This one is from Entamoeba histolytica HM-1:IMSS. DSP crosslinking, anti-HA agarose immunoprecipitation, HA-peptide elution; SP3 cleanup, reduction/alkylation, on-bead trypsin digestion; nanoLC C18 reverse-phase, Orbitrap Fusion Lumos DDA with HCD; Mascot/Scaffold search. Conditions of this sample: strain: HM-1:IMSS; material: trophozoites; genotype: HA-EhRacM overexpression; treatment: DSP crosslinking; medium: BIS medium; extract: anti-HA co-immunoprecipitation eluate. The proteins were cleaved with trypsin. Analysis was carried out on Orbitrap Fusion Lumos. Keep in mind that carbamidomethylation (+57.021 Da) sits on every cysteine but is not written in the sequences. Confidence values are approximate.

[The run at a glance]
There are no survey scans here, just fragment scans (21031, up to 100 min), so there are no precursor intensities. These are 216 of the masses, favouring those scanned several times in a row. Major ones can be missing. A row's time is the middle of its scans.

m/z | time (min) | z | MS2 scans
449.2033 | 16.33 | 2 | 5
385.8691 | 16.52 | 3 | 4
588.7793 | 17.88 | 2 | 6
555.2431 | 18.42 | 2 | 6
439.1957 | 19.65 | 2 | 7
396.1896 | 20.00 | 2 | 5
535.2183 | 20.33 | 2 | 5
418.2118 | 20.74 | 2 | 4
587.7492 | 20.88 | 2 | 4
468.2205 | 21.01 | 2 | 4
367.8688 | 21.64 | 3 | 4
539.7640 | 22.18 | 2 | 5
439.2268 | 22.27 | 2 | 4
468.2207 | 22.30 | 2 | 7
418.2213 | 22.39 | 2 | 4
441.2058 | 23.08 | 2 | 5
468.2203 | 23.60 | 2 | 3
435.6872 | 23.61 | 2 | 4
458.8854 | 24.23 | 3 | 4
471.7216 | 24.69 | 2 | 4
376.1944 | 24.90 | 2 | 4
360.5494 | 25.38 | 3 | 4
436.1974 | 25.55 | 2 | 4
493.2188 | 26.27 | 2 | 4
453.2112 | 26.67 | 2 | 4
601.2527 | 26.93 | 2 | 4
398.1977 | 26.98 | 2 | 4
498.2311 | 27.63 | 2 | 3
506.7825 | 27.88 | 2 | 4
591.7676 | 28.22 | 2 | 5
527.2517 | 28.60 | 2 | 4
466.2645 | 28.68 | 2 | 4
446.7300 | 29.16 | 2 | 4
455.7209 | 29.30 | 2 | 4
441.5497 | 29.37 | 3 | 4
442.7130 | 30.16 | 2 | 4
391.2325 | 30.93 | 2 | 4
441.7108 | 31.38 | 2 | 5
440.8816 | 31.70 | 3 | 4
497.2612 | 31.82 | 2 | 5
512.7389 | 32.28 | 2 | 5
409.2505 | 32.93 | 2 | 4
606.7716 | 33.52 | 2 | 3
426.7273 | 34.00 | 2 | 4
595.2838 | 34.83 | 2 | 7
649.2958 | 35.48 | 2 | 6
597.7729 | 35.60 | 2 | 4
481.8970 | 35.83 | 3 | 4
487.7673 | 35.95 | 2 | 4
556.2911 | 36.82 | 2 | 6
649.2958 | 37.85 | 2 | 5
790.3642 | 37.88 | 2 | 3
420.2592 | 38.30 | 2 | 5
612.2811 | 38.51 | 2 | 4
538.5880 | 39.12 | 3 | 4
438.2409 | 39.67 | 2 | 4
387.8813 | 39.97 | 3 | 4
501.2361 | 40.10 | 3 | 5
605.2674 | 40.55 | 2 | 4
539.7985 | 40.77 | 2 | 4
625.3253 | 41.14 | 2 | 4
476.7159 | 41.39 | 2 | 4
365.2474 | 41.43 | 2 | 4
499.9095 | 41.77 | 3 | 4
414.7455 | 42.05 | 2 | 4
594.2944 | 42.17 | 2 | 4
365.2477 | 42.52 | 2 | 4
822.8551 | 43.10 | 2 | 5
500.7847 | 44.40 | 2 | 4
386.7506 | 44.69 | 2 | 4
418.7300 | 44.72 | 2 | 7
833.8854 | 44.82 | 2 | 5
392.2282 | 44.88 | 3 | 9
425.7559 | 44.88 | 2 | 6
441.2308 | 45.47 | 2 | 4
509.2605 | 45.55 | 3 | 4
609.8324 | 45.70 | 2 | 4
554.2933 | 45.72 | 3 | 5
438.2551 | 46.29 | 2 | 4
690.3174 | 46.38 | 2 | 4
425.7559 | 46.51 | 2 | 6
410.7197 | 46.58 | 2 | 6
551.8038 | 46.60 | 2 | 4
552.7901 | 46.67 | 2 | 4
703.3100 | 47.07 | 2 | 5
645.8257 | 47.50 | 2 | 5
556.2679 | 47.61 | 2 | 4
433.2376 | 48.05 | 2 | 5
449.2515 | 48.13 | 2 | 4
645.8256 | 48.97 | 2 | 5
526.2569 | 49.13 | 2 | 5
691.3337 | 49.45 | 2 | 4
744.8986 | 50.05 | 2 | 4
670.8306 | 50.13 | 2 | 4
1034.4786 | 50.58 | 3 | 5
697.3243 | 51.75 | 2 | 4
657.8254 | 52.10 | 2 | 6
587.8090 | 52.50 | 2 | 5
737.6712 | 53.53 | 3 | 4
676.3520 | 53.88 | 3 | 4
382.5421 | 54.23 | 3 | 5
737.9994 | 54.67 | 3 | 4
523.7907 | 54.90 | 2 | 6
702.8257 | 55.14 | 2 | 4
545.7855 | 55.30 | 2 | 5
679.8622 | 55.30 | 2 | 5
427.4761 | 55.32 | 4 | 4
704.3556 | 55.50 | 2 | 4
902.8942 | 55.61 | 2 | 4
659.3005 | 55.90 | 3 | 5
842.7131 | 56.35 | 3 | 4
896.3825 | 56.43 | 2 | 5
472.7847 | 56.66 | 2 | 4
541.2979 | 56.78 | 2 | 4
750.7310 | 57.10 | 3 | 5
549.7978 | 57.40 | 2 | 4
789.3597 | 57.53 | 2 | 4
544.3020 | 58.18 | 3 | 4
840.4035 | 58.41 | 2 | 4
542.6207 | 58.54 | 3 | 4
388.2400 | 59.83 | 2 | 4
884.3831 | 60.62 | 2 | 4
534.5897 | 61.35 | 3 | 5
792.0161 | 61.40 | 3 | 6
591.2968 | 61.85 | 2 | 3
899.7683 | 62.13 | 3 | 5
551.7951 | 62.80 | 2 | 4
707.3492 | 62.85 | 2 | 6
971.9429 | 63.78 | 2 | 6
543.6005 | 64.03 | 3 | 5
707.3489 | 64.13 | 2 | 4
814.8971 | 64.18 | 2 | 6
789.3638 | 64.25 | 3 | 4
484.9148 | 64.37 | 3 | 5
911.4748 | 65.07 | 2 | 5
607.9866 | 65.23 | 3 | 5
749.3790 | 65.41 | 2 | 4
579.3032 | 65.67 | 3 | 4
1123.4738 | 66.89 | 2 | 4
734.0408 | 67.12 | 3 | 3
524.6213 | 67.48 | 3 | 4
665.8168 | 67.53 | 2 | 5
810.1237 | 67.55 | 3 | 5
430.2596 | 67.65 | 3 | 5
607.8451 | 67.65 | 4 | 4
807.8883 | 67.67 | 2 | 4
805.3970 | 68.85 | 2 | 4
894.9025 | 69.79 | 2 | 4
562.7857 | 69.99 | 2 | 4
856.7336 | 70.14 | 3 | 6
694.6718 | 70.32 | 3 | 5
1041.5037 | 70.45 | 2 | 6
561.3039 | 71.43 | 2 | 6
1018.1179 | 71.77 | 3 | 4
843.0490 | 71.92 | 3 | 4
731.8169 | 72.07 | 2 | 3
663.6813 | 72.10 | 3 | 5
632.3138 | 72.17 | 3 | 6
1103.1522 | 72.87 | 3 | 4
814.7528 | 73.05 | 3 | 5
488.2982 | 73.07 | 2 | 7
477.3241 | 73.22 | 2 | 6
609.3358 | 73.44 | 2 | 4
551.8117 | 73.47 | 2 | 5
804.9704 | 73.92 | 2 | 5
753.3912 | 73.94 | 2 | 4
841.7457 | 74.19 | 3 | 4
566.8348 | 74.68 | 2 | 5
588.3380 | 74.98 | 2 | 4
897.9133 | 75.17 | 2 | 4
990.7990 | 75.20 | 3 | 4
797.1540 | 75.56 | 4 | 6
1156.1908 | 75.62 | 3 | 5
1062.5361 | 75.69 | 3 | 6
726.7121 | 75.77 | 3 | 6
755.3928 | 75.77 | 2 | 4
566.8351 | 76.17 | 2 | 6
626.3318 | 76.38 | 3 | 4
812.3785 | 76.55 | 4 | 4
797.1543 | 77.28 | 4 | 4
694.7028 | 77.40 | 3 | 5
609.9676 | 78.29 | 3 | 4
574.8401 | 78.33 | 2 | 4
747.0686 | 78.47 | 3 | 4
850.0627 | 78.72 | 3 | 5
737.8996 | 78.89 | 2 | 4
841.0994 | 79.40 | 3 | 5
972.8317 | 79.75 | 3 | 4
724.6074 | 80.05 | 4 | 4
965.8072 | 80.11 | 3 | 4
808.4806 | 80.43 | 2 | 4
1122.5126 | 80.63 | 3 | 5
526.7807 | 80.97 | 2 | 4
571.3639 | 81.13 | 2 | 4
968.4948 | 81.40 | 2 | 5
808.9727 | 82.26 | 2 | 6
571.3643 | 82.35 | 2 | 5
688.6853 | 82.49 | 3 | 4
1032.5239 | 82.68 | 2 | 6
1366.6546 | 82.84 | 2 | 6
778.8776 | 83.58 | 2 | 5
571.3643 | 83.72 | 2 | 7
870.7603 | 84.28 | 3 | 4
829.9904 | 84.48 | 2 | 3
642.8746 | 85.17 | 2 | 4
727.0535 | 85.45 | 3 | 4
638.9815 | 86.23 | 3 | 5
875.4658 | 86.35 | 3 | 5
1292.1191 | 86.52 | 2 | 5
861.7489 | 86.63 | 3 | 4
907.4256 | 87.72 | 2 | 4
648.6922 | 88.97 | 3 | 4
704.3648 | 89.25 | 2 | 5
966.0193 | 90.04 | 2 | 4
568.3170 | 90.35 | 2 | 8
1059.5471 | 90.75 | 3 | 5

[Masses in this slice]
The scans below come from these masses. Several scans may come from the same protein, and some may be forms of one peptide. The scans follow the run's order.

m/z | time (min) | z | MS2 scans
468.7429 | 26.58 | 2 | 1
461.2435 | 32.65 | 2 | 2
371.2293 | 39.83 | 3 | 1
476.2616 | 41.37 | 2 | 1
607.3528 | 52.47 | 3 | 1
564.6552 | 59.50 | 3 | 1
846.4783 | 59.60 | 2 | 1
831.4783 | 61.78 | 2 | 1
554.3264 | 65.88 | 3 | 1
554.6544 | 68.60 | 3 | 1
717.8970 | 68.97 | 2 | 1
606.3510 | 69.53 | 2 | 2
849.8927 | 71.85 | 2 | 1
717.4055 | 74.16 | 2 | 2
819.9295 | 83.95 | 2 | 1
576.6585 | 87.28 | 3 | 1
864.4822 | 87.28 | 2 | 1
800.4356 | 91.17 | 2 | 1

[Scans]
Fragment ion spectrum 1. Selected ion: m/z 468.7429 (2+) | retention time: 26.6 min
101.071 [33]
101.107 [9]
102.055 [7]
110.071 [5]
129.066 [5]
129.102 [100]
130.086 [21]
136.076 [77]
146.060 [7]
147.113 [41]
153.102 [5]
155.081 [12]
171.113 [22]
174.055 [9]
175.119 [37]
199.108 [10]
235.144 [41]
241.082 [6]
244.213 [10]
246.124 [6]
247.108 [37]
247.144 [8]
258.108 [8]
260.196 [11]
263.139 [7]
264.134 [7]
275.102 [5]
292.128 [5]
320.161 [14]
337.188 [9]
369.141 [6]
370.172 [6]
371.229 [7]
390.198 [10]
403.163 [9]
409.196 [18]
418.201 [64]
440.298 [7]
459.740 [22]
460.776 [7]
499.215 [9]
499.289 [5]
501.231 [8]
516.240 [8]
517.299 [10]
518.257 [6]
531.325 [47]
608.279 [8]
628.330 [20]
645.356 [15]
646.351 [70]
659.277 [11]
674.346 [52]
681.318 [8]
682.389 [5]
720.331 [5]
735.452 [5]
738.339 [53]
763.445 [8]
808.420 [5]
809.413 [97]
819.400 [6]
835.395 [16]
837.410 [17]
Ion assignments: y1 at 147.113, y2 at 260.196, y4 at 517.299, y5 at 645.356, y6 at 808.420, b2 at 292.128, y1-H2O at 129.102, y1-NH3 at 130.086, y3-NH3 at 371.229, y4-H2O at 499.289, y5-NH3 at 628.330, b2-NH3 at 275.102, b3-NH3 at 403.163, b5-H2O at 659.277, a1 at 101.071, a2 at 264.134, parent-H2O++ at 459.740, imm. K at 101.107, imm. E at 102.055, imm. Y at 136.076
Sequence: QYQEQLK
Est. probability: 0.90
Next best: n/a

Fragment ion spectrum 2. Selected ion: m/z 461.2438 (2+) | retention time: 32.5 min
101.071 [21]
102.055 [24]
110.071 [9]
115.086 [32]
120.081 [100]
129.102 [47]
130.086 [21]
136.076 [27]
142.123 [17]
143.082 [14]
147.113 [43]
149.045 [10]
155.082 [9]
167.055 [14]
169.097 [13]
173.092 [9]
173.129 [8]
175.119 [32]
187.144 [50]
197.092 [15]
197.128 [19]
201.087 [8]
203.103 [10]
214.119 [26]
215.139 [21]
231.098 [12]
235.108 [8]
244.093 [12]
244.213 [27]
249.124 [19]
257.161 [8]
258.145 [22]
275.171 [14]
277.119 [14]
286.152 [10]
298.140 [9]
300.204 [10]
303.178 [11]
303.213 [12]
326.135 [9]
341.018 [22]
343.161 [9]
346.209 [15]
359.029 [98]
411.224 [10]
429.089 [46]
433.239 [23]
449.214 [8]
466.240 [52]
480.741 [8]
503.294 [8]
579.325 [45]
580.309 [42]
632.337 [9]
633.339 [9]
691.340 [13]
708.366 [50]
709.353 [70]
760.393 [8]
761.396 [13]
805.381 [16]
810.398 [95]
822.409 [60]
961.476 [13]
Ion assignments: y1 at 175.119, y2 at 303.178, y3 at 466.240, y4 at 579.325, y5 at 708.366, y6 at 822.409, b2 at 214.119, b3 at 343.161, y2-NH3 at 286.152, y3-NH3 at 449.214, y5-NH3 at 691.340, y6-NH3 at 805.381, b2-NH3 at 197.092, b3-NH3 at 326.135, imm. Q at 101.071, imm. E at 102.055, imm. Y at 136.076
Sequence: VNELYQR
Est. probability: 0.99
Next best: n/a

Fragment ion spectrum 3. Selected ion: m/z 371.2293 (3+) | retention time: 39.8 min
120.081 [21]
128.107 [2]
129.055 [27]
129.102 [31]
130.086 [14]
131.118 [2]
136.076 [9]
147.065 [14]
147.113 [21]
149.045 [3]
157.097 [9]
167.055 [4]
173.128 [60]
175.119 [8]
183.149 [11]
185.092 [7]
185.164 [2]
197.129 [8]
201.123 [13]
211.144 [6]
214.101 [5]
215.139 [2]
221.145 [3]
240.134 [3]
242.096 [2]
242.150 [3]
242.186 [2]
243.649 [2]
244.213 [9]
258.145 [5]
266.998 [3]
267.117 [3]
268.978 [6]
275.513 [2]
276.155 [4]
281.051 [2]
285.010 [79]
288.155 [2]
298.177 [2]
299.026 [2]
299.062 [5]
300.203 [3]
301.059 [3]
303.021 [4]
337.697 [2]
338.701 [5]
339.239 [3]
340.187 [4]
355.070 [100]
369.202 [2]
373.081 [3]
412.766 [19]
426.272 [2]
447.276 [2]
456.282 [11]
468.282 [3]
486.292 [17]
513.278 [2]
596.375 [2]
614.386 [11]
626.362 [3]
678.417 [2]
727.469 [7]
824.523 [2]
Ion assignments: y1 at 147.113, y2 at 276.155, y4 at 486.292, y4++ at 243.649, y5 at 614.386, y6 at 727.469, y7 at 824.523, y7++ at 412.766, y7+++ at 275.513, y8++ at 456.282, b2 at 201.123, b3 at 288.155, y1-H2O at 129.102, y1-NH3 at 130.086, y2-H2O at 258.145, y4-H2O at 468.282, y5-H2O at 596.375, y8-H2O++ at 447.276, a2 at 173.128, LSP internal at 298.177, PIK internal at 339.239, PIE internal at 340.187, SPIK internal at 426.272, PIKPIE internal at 678.417
Sequence: SLSPIKPIEK
Est. probability: 0.99
Next best: n/a

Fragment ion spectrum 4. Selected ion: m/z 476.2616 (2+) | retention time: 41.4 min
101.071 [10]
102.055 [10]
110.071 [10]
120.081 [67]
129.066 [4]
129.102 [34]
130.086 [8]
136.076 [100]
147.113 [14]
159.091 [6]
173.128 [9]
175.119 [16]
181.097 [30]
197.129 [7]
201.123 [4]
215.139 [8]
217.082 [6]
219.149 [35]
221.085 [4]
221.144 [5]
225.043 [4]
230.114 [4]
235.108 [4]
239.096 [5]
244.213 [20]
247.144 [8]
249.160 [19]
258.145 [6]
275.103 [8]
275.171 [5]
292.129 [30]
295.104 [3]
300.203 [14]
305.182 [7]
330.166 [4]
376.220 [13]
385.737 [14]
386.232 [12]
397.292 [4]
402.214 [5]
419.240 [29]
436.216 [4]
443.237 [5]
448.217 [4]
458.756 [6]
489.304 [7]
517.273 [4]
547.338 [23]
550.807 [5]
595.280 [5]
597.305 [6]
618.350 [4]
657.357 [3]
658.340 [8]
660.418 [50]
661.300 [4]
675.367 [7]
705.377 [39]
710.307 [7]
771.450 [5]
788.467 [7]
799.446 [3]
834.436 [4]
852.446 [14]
Ion assignments: y1 at 147.113, y2 at 275.171, y3 at 376.220, y4 at 489.304, y5 at 618.350, y6 at 705.377, y7 at 852.446, b2 at 247.144, y1-H2O at 129.102, y1-NH3 at 130.086, y2-NH3 at 258.145, y7-H2O at 834.436, a2 at 219.149, SEL internal at 330.166, imm. Q at 101.071, imm. E at 102.055, imm. F at 120.081
Sequence: VFSELTQK
Est. probability: 0.99
Next best: n/a

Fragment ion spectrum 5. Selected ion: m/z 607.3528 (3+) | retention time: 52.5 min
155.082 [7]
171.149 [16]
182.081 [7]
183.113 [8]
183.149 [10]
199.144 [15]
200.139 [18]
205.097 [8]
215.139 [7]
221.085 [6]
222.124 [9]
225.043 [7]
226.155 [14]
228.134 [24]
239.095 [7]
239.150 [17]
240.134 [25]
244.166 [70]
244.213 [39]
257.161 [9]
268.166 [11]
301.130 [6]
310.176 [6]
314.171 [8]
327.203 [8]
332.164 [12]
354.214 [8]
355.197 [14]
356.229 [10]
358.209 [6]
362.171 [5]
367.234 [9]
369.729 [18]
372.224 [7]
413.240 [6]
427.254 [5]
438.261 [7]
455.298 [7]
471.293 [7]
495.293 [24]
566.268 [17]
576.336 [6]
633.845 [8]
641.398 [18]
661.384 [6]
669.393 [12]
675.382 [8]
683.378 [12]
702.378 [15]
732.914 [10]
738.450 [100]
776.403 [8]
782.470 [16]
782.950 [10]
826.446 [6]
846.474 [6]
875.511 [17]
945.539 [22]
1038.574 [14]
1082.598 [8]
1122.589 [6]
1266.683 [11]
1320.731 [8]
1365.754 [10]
Ion assignments: y2 at 244.166, y3 at 372.224, y4 at 471.293, y6 at 641.398, y7 at 738.450, y7++ at 369.729, y8 at 875.511, y8++ at 438.261, y9 at 1038.574, y10++ at 576.336, y11 at 1266.683, y11++ at 633.845, y12 at 1365.754, y12++ at 683.378, y13++ at 732.914, y15++ at 846.474, b2 at 257.161, b3 at 356.229, b4 at 455.298, b6 at 669.393, b7 at 782.470, b8 at 945.539, b9 at 1082.598, b12++ at 675.382, y2-H2O at 226.155, y3-H2O at 354.214, y3-NH3 at 355.197, b2-H2O at 239.150, b2-NH3 at 240.134, PG internal at 155.082, VV-CO internal at 171.149, VV internal at 199.144, QV-CO internal at 200.139, QV internal at 228.134, PGI internal at 268.166, YH internal at 301.130, VVD internal at 314.171, QVV internal at 327.203, PGIV internal at 367.234, VVVD internal at 413.240, VVDI internal at 427.254, PGIVQ internal at 495.293
Sequence: KQVVVDIYHPGIVQPK
Est. probability: 0.99
Next best: n/a

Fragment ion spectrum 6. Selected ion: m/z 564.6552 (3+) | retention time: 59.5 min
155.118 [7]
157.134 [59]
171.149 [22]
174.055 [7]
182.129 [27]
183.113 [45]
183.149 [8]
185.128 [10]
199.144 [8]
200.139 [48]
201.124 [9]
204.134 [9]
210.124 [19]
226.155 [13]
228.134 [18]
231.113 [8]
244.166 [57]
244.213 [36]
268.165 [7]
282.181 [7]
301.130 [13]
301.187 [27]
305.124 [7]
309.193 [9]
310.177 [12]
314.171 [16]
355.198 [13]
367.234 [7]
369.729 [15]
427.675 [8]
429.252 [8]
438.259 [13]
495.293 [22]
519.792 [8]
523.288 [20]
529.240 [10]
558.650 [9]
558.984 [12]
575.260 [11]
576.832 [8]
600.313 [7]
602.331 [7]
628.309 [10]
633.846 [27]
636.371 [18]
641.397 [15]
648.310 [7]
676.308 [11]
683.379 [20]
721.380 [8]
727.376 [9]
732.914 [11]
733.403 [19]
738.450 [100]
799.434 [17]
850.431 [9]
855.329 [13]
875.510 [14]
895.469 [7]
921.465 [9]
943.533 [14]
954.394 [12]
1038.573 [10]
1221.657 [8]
Against scan 5, this peptide measures about 128.09 Da lighter. Recurring here: scan 5's y7, y7++, y8, y8++, y9, y11++, y12++ and y13++. Moved by the same mass: scan 5's b3 to 228.134 (b2 here).
Ion assignments: y2 at 244.166, y6 at 641.397, y7 at 738.450, y7++ at 369.729, y8 at 875.510, y8++ at 438.259, y9 at 1038.573, y9++ at 519.792, y11++ at 633.846, y12++ at 683.379, y13++ at 732.914, b2 at 228.134, b11 at 1221.657, y2-H2O at 226.155, y3-NH3 at 355.198, b2-H2O at 210.124, b3-H2O at 309.193, b3-NH3 at 310.177, b5-H2O at 523.288, b6-H2O at 636.371, b7-H2O at 799.434, b11-H2O++ at 602.331, a2 at 200.139, parent-H2O+++ at 558.650, parent-NH3+++ at 558.984, VV-CO internal at 171.149, VV internal at 199.144, PGI internal at 268.165, YH internal at 301.130, VVD internal at 314.171, PGIV internal at 367.234, PGIVQ internal at 495.293, DIYH internal at 529.240
Sequence: QVVVDIYHPGIVQPK
Est. probability: 0.99
Next best: n/a

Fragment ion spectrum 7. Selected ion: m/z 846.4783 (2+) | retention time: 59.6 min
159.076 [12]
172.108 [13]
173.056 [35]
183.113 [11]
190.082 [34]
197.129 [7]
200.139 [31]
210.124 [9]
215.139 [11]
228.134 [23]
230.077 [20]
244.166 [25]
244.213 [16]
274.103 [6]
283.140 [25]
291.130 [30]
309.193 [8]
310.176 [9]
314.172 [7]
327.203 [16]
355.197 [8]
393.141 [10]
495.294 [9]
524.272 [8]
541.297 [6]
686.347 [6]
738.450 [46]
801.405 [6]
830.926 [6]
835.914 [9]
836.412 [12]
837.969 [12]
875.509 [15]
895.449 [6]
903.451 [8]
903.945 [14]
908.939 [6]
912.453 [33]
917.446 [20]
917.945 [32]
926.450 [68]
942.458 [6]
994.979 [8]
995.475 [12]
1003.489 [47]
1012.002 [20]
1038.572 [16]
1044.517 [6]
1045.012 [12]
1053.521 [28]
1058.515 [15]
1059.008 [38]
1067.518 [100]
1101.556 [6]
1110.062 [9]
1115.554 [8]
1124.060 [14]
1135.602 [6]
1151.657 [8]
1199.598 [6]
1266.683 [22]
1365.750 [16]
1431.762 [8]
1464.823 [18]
Same neutral mass as scan 6, in a different charge state and at about the same time. Recurring here: that scan's b2, y2, y7, y8 and y9.
Ion assignments: y2 at 244.166, y7 at 738.450, y8 at 875.509, y9 at 1038.572, y10 at 1151.657, y11 at 1266.683, y12 at 1365.750, y13 at 1464.823, b2 at 228.134, b3 at 327.203, b5 at 541.297, y3-NH3 at 355.197, b2-H2O at 210.124, b3-H2O at 309.193, b3-NH3 at 310.176, b5-NH3 at 524.272, b13-NH3 at 1431.762, a2 at 200.139, parent-NH3++ at 837.969, VVD internal at 314.172, PGIVQ internal at 495.294
Sequence: QVVVDIYHPGIVQPK
Est. probability: 0.99
Next best: n/a

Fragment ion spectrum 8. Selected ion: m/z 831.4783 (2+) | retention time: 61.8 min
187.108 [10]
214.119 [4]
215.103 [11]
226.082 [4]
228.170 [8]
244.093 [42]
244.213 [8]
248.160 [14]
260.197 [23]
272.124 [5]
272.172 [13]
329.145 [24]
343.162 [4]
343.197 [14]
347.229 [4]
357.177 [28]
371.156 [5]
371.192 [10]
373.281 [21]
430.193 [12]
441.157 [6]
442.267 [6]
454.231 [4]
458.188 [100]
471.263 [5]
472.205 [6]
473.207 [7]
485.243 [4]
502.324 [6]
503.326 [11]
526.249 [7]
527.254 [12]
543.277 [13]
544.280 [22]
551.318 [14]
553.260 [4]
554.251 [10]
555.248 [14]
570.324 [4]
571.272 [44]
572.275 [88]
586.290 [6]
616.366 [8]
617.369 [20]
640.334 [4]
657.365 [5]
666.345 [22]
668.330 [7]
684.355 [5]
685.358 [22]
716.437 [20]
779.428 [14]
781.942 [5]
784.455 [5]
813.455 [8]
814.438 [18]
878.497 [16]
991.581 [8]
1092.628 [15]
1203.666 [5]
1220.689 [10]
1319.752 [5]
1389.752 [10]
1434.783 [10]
Ion assignments: y2 at 248.160, y3 at 347.229, y5 at 551.318, y6 at 666.345, y7 at 779.428, y8 at 878.497, y9 at 991.581, y10 at 1092.628, y11 at 1220.689, y12 at 1319.752, y13 at 1434.783, y14++ at 781.942, b2 at 228.170, b3 at 343.197, b4 at 442.267, b5 at 570.324, b7 at 784.455, y11-NH3 at 1203.666
Sequence: VKDVQTIVLN[+0.9840]GFVTK
Est. probability: 0.99
Next best: n/a

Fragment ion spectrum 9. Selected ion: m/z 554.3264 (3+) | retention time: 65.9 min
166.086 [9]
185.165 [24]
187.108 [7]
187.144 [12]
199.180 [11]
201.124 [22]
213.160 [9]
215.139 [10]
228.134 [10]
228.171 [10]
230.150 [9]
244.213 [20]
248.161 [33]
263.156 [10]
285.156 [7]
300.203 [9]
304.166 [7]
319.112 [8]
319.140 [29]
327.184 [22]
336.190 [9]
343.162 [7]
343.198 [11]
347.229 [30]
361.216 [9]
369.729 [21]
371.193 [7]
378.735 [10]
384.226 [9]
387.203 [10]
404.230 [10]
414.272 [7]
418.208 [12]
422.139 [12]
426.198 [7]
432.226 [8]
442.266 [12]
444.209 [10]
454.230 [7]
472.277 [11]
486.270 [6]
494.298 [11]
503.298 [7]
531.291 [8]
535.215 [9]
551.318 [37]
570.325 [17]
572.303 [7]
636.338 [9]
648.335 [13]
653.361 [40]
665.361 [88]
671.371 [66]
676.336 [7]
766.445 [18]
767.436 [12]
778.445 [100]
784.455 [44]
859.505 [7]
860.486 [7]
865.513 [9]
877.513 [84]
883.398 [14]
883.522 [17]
Compared with scan 8, this peptide measures about 0.98 Da lighter. Shared peaks include that scan's b2, b3, b4, b5, b7, y2, y3 and y5. Moved by the same mass: that scan's y6 to 665.361, y7 to 778.445, y8 to 877.513.
Ion assignments: y2 at 248.161, y3 at 347.229, y4 at 494.298, y5 at 551.318, y6 at 665.361, y7 at 778.445, y8 at 877.513, b2 at 228.171, b3 at 343.198, b4 at 442.266, b5 at 570.325, b6 at 671.371, b6++ at 336.190, b7 at 784.455, b8 at 883.522, y2-H2O at 230.150, y6-NH3 at 648.335, y8-H2O at 859.505, y8-NH3 at 860.486, b6-H2O at 653.361, b6-H2O++ at 327.184, b7-H2O at 766.445, b7-NH3 at 767.436, b8-H2O at 865.513, a4 at 414.272, IV-CO internal at 185.165, TI-CO internal at 187.144, VT internal at 201.124, IV internal at 213.160, TI internal at 215.139, VQ internal at 228.134, LNG internal at 285.156, GFV internal at 304.166, NGF internal at 319.140, DVQ internal at 343.162, VLNG internal at 384.226, NGFV internal at 418.208, LNGF internal at 432.226, DVQT internal at 444.209
Sequence: VKDVQTIVLNGFVTK
Est. probability: 0.99
Next best: n/a

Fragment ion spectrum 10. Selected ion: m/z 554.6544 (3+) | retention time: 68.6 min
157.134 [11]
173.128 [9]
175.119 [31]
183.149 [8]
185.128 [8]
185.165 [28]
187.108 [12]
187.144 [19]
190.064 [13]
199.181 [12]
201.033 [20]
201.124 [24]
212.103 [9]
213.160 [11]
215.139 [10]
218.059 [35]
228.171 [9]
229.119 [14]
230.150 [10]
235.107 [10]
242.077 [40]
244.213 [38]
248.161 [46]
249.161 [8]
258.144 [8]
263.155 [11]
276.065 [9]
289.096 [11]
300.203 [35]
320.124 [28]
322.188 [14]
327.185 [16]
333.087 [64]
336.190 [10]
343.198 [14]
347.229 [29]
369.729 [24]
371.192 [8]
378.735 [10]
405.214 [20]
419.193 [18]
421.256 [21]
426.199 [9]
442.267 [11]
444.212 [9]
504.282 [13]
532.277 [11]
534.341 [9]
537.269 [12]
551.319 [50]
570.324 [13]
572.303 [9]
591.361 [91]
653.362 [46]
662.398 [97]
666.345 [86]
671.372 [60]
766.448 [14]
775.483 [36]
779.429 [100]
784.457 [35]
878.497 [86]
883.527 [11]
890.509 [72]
Same neutral mass as scan 8, in a different charge state, but 7 min later. Recurring here: that scan's b5, b7, y2, y3, y5, y6, y7 and y8.
Ion assignments: y2 at 248.161, y3 at 347.229, y5 at 551.319, y6 at 666.345, y7 at 779.429, y8 at 878.497, b2 at 228.171, b3 at 343.198, b4 at 442.267, b5 at 570.324, b6 at 671.372, b6++ at 336.190, b7 at 784.457, b8 at 883.527, y2-H2O at 230.150, b6-H2O at 653.362, b6-H2O++ at 327.185, b7-H2O at 766.448, N[+0.9840]GF internal at 320.124, GFVT internal at 405.214, N[+0.9840]GFV internal at 419.193, DVQT internal at 444.212
Sequence: VKDVQTIVLN[+0.9840]GFVTK
Est. probability: 0.99
Next best: n/a

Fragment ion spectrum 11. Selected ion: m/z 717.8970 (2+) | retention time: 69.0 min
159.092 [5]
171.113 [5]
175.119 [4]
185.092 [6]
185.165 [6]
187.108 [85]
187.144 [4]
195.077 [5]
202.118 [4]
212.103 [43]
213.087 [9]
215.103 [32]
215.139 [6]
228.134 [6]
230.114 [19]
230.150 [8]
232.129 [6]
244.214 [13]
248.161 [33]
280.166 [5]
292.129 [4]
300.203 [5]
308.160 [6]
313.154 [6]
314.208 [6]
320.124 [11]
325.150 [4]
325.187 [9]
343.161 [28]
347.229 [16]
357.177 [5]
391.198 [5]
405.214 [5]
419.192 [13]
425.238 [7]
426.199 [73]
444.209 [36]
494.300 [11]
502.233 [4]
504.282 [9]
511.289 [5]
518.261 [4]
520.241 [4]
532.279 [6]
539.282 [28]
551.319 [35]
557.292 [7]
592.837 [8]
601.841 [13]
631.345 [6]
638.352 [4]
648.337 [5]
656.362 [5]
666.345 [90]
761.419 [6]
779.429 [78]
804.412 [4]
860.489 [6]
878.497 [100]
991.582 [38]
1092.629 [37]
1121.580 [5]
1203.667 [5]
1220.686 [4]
Against scan 10, this peptide measures about 227.16 Da lighter. Recurring here: that scan's y2, y3, y5, y6, y7 and y8. Shifted by that mass: scan 10's b4 to 215.103 (b2 here), b5 to 343.161 (b3 here), b6 to 444.209 (b4 here), b7 to 557.292 (b5 here), b8 to 656.362 (b6 here).
Ion assignments: y2 at 248.161, y3 at 347.229, y4 at 494.300, y5 at 551.319, y6 at 666.345, y7 at 779.429, y8 at 878.497, y9 at 991.582, y10 at 1092.629, y11 at 1220.686, b2 at 215.103, b3 at 343.161, b4 at 444.209, b5 at 557.292, b6 at 656.362, y2-H2O at 230.150, y6-H2O at 648.337, y7-H2O at 761.419, y8-H2O at 860.489, y11-NH3 at 1203.667, y11-H2O++ at 601.841, b3-H2O at 325.150, b4-H2O at 426.199, b5-H2O at 539.282, b6-H2O at 638.352, a2 at 187.108, TI-CO internal at 187.144, QT-CO internal at 202.118, QT-H2O internal at 212.103, TI internal at 215.139, VQ internal at 228.134, QT internal at 230.114, TIV internal at 314.208, N[+0.9840]GF internal at 320.124, GFVT internal at 405.214, N[+0.9840]GFV internal at 419.192
Sequence: DVQTIVLN[+0.9840]GFVTK
Est. probability: 0.99
Next best: n/a

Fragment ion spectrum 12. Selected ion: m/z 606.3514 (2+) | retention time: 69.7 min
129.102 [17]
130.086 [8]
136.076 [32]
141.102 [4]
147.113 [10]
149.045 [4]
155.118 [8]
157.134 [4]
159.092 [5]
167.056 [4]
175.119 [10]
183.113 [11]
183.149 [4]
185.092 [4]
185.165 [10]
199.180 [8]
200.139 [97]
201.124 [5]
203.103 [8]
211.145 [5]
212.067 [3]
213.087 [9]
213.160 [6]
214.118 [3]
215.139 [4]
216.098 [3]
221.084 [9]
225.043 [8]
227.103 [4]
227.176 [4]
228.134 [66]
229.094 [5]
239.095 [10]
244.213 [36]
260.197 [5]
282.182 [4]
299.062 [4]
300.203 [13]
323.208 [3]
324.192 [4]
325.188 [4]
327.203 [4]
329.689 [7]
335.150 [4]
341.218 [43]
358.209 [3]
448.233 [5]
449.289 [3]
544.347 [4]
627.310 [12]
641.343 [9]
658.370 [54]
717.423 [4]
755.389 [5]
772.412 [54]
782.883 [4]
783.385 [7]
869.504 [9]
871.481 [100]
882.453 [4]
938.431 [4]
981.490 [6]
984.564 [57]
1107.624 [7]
Ion assignments: y1 at 175.119, y2 at 335.150, y3 at 448.233, y5 at 658.370, y5++ at 329.689, y6 at 772.412, y7 at 871.481, y8 at 984.564, b2 at 228.134, b3 at 341.218, y5-NH3 at 641.343, y6-NH3 at 755.389, b3-H2O at 323.208, b3-NH3 at 324.192, a2 at 200.139, PL-CO internal at 183.149, IV-CO internal at 185.165, LI-CO internal at 199.180, PL internal at 211.145, IV internal at 213.160, VN internal at 214.118, LI internal at 227.176, NPL internal at 325.188, IVN internal at 327.203
Sequence: NLIVNPLLCR
Est. probability: 0.99
Next best: n/a

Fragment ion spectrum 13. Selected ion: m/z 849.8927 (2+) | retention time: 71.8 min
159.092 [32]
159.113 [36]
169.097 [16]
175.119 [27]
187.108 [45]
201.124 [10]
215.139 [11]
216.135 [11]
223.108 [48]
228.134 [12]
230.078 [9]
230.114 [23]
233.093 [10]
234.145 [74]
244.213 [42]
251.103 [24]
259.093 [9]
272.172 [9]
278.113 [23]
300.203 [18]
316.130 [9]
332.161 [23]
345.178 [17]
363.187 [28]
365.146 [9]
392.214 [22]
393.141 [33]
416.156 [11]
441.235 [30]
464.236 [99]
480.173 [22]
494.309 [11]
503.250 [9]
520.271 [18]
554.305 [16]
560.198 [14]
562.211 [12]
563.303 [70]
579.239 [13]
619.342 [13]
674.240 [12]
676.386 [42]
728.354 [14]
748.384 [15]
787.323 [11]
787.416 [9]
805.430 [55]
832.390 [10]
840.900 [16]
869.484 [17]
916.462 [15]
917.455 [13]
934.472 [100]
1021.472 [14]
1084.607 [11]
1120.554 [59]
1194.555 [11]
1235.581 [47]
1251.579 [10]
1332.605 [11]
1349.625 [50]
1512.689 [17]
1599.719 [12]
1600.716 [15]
Ion assignments: y2 at 234.145, y3 at 363.187, y4 at 464.236, y5 at 563.303, y6 at 676.386, y7 at 805.430, y8 at 934.472, y9 at 1120.554, y11 at 1349.625, y12 at 1512.689, y13 at 1599.719, b2 at 187.108, b5 at 579.239, y2-H2O at 216.135, y3-H2O at 345.178, y7-H2O at 787.416, y8-H2O at 916.462, y8-NH3 at 917.455, y11-NH3 at 1332.605, b2-H2O at 169.097, b3-H2O at 332.161, b5-NH3 at 562.211, a2 at 159.113, parent-H2O++ at 840.900, VT internal at 201.124, SY-CO internal at 223.108, ND internal at 230.078, SY-H2O internal at 233.093, SY internal at 251.103, EE internal at 259.093, YN internal at 278.113, WE internal at 316.130, SYN internal at 365.146, YND internal at 393.141, NDW internal at 416.156, SYND internal at 480.173, DWEE internal at 560.198, imm. W at 159.092, y13 13C at 1600.716
Sequence: VSYNDWEEIVTESK
Est. probability: 0.90
Next best: n/a

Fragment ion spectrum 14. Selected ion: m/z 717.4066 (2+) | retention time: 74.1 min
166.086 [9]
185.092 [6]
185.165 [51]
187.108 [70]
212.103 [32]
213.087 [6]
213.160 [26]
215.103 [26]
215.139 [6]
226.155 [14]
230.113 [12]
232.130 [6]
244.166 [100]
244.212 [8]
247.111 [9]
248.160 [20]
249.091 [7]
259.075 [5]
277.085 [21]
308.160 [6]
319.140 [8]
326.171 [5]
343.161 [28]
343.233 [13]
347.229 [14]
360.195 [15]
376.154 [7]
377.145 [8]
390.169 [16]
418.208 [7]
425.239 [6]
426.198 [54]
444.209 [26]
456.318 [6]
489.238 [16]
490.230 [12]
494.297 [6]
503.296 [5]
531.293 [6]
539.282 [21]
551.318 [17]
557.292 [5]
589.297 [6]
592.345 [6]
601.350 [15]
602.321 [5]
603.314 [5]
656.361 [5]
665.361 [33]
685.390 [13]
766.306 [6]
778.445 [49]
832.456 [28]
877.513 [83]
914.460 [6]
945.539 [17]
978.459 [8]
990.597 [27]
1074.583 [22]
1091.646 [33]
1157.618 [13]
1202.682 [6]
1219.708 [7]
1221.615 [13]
Against scan 11, this peptide measures about 0.98 Da lighter. The peaks in common include scan 11's b3, b4, b5, b6, y2, y3, y4 and y5. Shifted by that mass: that scan's y6 to 665.361, y7 to 778.445, y8 to 877.513, y9 to 990.597, y10 to 1091.646.
Ion assignments: y2 at 248.160, y3 at 347.229, y4 at 494.297, y5 at 551.318, y6 at 665.361, y7 at 778.445, y8 at 877.513, y9 at 990.597, y10 at 1091.646, y11 at 1219.708, b2 at 215.103, b3 at 343.161, b4 at 444.209, b5 at 557.292, b6 at 656.361, y11-NH3 at 1202.682, y11-H2O++ at 601.350, b4-H2O at 426.198, b5-H2O at 539.282, a2 at 187.108, QT-H2O internal at 212.103, TI internal at 215.139, QT internal at 230.113, NGF internal at 319.140, NGFV internal at 418.208
Sequence: DVQTIVLNGFVTK
Est. probability: 0.99
Next best: n/a
Probably mixed in: IVM[+15.9949]ELFNDIVPK (2+), giving b2 at 213.160, y2 at 244.166, y3 at 343.233, b3 at 360.195, y4 at 456.318, b4 at 489.238, b5 at 602.321, y6 at 685.390, y7 at 832.456, y8 at 945.539, b8 at 978.459, y9 at 1074.583, y10 at 1221.615

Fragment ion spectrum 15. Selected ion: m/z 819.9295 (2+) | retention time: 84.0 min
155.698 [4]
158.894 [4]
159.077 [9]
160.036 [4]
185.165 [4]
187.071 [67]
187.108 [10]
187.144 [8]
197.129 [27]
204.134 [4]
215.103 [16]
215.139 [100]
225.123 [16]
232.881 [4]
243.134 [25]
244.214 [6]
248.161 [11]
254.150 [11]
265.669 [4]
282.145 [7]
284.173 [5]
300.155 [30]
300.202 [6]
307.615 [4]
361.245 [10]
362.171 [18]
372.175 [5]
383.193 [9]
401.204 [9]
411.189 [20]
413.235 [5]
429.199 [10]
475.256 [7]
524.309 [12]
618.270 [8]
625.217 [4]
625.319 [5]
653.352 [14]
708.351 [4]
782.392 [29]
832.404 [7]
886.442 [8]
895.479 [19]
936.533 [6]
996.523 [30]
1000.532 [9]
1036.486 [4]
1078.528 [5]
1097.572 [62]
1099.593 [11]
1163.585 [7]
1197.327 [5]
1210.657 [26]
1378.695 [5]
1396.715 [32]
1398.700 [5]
Ion assignments: y2 at 248.161, y3 at 361.245, y4 at 524.309, y5 at 653.352, y6 at 782.392, y7 at 895.479, y8 at 996.523, y9 at 1097.572, y10 at 1210.657, y12 at 1396.715, b2 at 243.134, b3 at 300.155, b4 at 429.199, b2-H2O at 225.123, b3-H2O at 282.145, b4-H2O at 411.189, b6-H2O at 625.319, a2 at 215.139, a4 at 401.204, GE-CO internal at 159.077, GE internal at 187.071, IEE internal at 372.175
Sequence: EIGELTTIEEYLTK
Est. probability: 0.99
Next best: n/a

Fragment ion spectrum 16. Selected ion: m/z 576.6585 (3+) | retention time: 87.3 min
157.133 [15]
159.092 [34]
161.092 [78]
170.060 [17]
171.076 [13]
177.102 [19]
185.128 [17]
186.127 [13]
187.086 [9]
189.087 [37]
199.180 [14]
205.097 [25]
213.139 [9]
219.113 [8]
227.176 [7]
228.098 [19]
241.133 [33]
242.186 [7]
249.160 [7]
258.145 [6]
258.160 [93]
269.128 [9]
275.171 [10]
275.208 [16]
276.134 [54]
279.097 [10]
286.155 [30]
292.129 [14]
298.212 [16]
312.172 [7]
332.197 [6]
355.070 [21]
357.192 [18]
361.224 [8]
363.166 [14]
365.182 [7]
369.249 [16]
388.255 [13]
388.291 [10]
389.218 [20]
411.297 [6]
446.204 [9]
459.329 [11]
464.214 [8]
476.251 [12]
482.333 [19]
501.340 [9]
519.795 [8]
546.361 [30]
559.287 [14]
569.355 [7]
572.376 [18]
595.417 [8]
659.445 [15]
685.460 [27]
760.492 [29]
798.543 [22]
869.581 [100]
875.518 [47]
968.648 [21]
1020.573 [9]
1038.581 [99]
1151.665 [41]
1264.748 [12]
Ion assignments: y2 at 275.208, y3 at 388.291, y4 at 459.329, y5 at 546.361, y6 at 659.445, y7 at 760.492, y8 at 875.518, y9 at 1038.581, y9++ at 519.795, y10 at 1151.665, y11 at 1264.748, b2 at 189.087, b5 at 464.214, y9-H2O at 1020.573, b2-H2O at 171.076, b3-H2O at 228.098, b5-H2O at 446.204, b6-H2O at 559.287, a2 at 161.092, GFA internal at 276.134, SGF internal at 292.129, ALI internal at 298.212, FAL internal at 332.197, SGFA internal at 363.166, GFAL internal at 389.218
Sequence: TSGFALIYDTLSALKK
Est. probability: 0.99
Next best: n/a

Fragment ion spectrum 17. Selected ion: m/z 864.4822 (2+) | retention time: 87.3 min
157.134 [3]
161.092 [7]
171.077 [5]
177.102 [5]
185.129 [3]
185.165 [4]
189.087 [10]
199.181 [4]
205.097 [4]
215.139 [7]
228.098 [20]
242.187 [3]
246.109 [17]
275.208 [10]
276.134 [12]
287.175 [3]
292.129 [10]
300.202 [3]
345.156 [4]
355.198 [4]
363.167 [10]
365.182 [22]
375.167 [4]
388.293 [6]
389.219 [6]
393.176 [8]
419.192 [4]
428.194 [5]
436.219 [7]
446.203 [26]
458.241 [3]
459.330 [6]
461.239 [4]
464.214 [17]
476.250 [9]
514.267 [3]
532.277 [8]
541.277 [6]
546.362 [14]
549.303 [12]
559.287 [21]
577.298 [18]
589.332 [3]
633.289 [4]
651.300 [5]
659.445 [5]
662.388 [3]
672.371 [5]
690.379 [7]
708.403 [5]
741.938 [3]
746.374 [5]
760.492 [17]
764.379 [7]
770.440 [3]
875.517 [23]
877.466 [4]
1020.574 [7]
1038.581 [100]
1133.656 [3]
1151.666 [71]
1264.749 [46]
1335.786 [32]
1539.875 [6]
The same neutral mass as scan 16, at another charge and at about the same time. The peaks in common include that scan's y4, y5, y6, y7, y8, y9, y10 and y11.
Ion assignments: y2 at 275.208, y3 at 388.293, y4 at 459.330, y5 at 546.362, y6 at 659.445, y7 at 760.492, y8 at 875.517, y9 at 1038.581, y10 at 1151.666, y11 at 1264.749, y12 at 1335.786, y13++ at 741.938, y14 at 1539.875, y14++ at 770.440, b2 at 189.087, b3 at 246.109, b4 at 393.176, b5 at 464.214, b6 at 577.298, b7 at 690.379, y9-H2O at 1020.574, y10-H2O at 1133.656, b2-H2O at 171.077, b3-H2O at 228.098, b4-H2O at 375.167, b5-H2O at 446.203, b6-H2O at 559.287, b7-H2O at 672.371, a2 at 161.092, a4 at 365.182, a5 at 436.219, a6 at 549.303, a7 at 662.388, AL-CO internal at 157.134, GF-CO internal at 177.102, AL internal at 185.129, GF internal at 205.097, TL internal at 215.139, LK internal at 242.187, GFA internal at 276.134, SGF internal at 292.129, SGFA internal at 363.167, GFAL internal at 389.219
Sequence: TSGFALIYDTLSALKK
Est. probability: 0.99
Next best: n/a

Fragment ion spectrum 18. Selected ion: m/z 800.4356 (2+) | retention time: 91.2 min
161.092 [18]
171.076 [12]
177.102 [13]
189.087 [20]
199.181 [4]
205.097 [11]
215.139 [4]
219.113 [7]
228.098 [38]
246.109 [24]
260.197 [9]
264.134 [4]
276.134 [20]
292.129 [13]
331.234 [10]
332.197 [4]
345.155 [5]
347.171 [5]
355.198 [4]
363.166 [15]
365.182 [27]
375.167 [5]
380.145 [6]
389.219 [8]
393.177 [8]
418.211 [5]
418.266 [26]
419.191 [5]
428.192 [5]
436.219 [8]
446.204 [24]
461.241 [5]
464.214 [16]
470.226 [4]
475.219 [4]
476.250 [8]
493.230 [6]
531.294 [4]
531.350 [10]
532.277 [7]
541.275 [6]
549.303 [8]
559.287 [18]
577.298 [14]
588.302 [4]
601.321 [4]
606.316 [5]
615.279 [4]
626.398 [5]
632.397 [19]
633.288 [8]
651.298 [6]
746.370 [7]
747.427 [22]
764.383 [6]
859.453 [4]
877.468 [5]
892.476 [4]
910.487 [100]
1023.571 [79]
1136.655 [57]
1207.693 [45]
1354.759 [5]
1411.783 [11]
Against scan 17, the neutral mass is about 128.09 Da lighter. Shared peaks include that scan's b2, b3, b4, b5 and b6. Shifted by that mass: that scan's y3 to 260.197 (y2 here), y4 to 331.234 (y3 here), y5 to 418.266 (y4 here), y6 to 531.350 (y5 here), y7 to 632.397 (y6 here).
Ion assignments: y2 at 260.197, y3 at 331.234, y4 at 418.266, y5 at 531.350, y6 at 632.397, y7 at 747.427, y8 at 910.487, y9 at 1023.571, y10 at 1136.655, y11 at 1207.693, y12 at 1354.759, y13 at 1411.783, b2 at 189.087, b3 at 246.109, b4 at 393.177, b5 at 464.214, b6 at 577.298, y8-H2O at 892.476, b2-H2O at 171.076, b3-H2O at 228.098, b4-H2O at 375.167, b5-H2O at 446.204, b6-H2O at 559.287, a2 at 161.092, a4 at 365.182, a5 at 436.219, a6 at 549.303, GF-CO internal at 177.102, GF internal at 205.097, TL internal at 215.139, FA internal at 219.113, GFA internal at 276.134, SGF internal at 292.129, FAL internal at 332.197, SGFA internal at 363.166, YDT internal at 380.145, GFAL internal at 389.219, IYDT internal at 493.230
Sequence: TSGFALIYDTLSALK
Est. probability: 0.99
Next best: n/a

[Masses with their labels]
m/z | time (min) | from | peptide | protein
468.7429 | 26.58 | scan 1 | QYQEQLK | AIG1-type G domain-containing protein (C4MB60)
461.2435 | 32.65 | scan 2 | VNELYQR | Rhodanese domain-containing protein (C4M3A7)
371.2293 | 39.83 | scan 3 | SLSPIKPIEK | AIG1-type G domain-containing protein (C4MB60)
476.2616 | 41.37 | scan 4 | VFSELTQK | Rhodanese domain-containing protein (C4M3A7)
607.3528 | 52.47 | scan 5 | KQVVVDIYHPGIVQPK | 40S ribosomal protein S24, putative (C4M549)
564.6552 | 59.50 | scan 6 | QVVVDIYHPGIVQPK | 40S ribosomal protein S24, putative (C4M549)
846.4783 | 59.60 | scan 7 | QVVVDIYHPGIVQPK | 40S ribosomal protein S24, putative (C4M549)
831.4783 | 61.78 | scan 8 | VKDVQTIVLN[+0.9840]GFVTK | 40S ribosomal protein S24, putative (C4M549)
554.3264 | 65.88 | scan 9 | VKDVQTIVLNGFVTK | 40S ribosomal protein S24, putative (C4M549)
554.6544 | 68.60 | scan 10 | VKDVQTIVLN[+0.9840]GFVTK | 40S ribosomal protein S24, putative (C4M549)
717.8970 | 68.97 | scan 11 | DVQTIVLN[+0.9840]GFVTK | 40S ribosomal protein S24, putative (C4M549)
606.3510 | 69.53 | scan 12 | NLIVNPLLCR | 40S ribosomal protein S24, putative (C4M549)
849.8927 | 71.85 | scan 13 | VSYNDWEEIVTESK | AIG1-type G domain-containing protein (C4MB60)
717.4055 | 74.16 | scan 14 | DVQTIVLNGFVTK | 40S ribosomal protein S24, putative (C4M549)
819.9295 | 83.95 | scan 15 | EIGELTTIEEYLTK | Rhodanese domain-containing protein (C4M3A7)
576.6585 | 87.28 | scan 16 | TSGFALIYDTLSALKK | 40S ribosomal protein S24, putative (C4M549)
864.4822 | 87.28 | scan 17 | TSGFALIYDTLSALKK | 40S ribosomal protein S24, putative (C4M549)
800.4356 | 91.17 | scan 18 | TSGFALIYDTLSALK | 40S ribosomal protein S24, putative (C4M549)

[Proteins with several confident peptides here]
- Scans 1, 3 and 13: 3 peptides of AIG1-type G domain-containing protein (EHI_144390, C4MB60). These scans cover residues 158-164, 209-218 and 266-279 of its 315 residues.
- Scans 2, 4 and 15: 3 peptides of Rhodanese domain-containing protein (EHI_175400, C4M3A7). These scans cover residues 5-11, 56-69 and 341-348 of its 919 residues.
- Scans 5, 6, 7, 8, 9, 10, 11, 12, 14, 16, 17 and 18: 7 peptides of 40S ribosomal protein S24, putative (EHI_078300, C4M549). These scans cover residues 14-39, 53-67 and 73-88 of its 140 residues.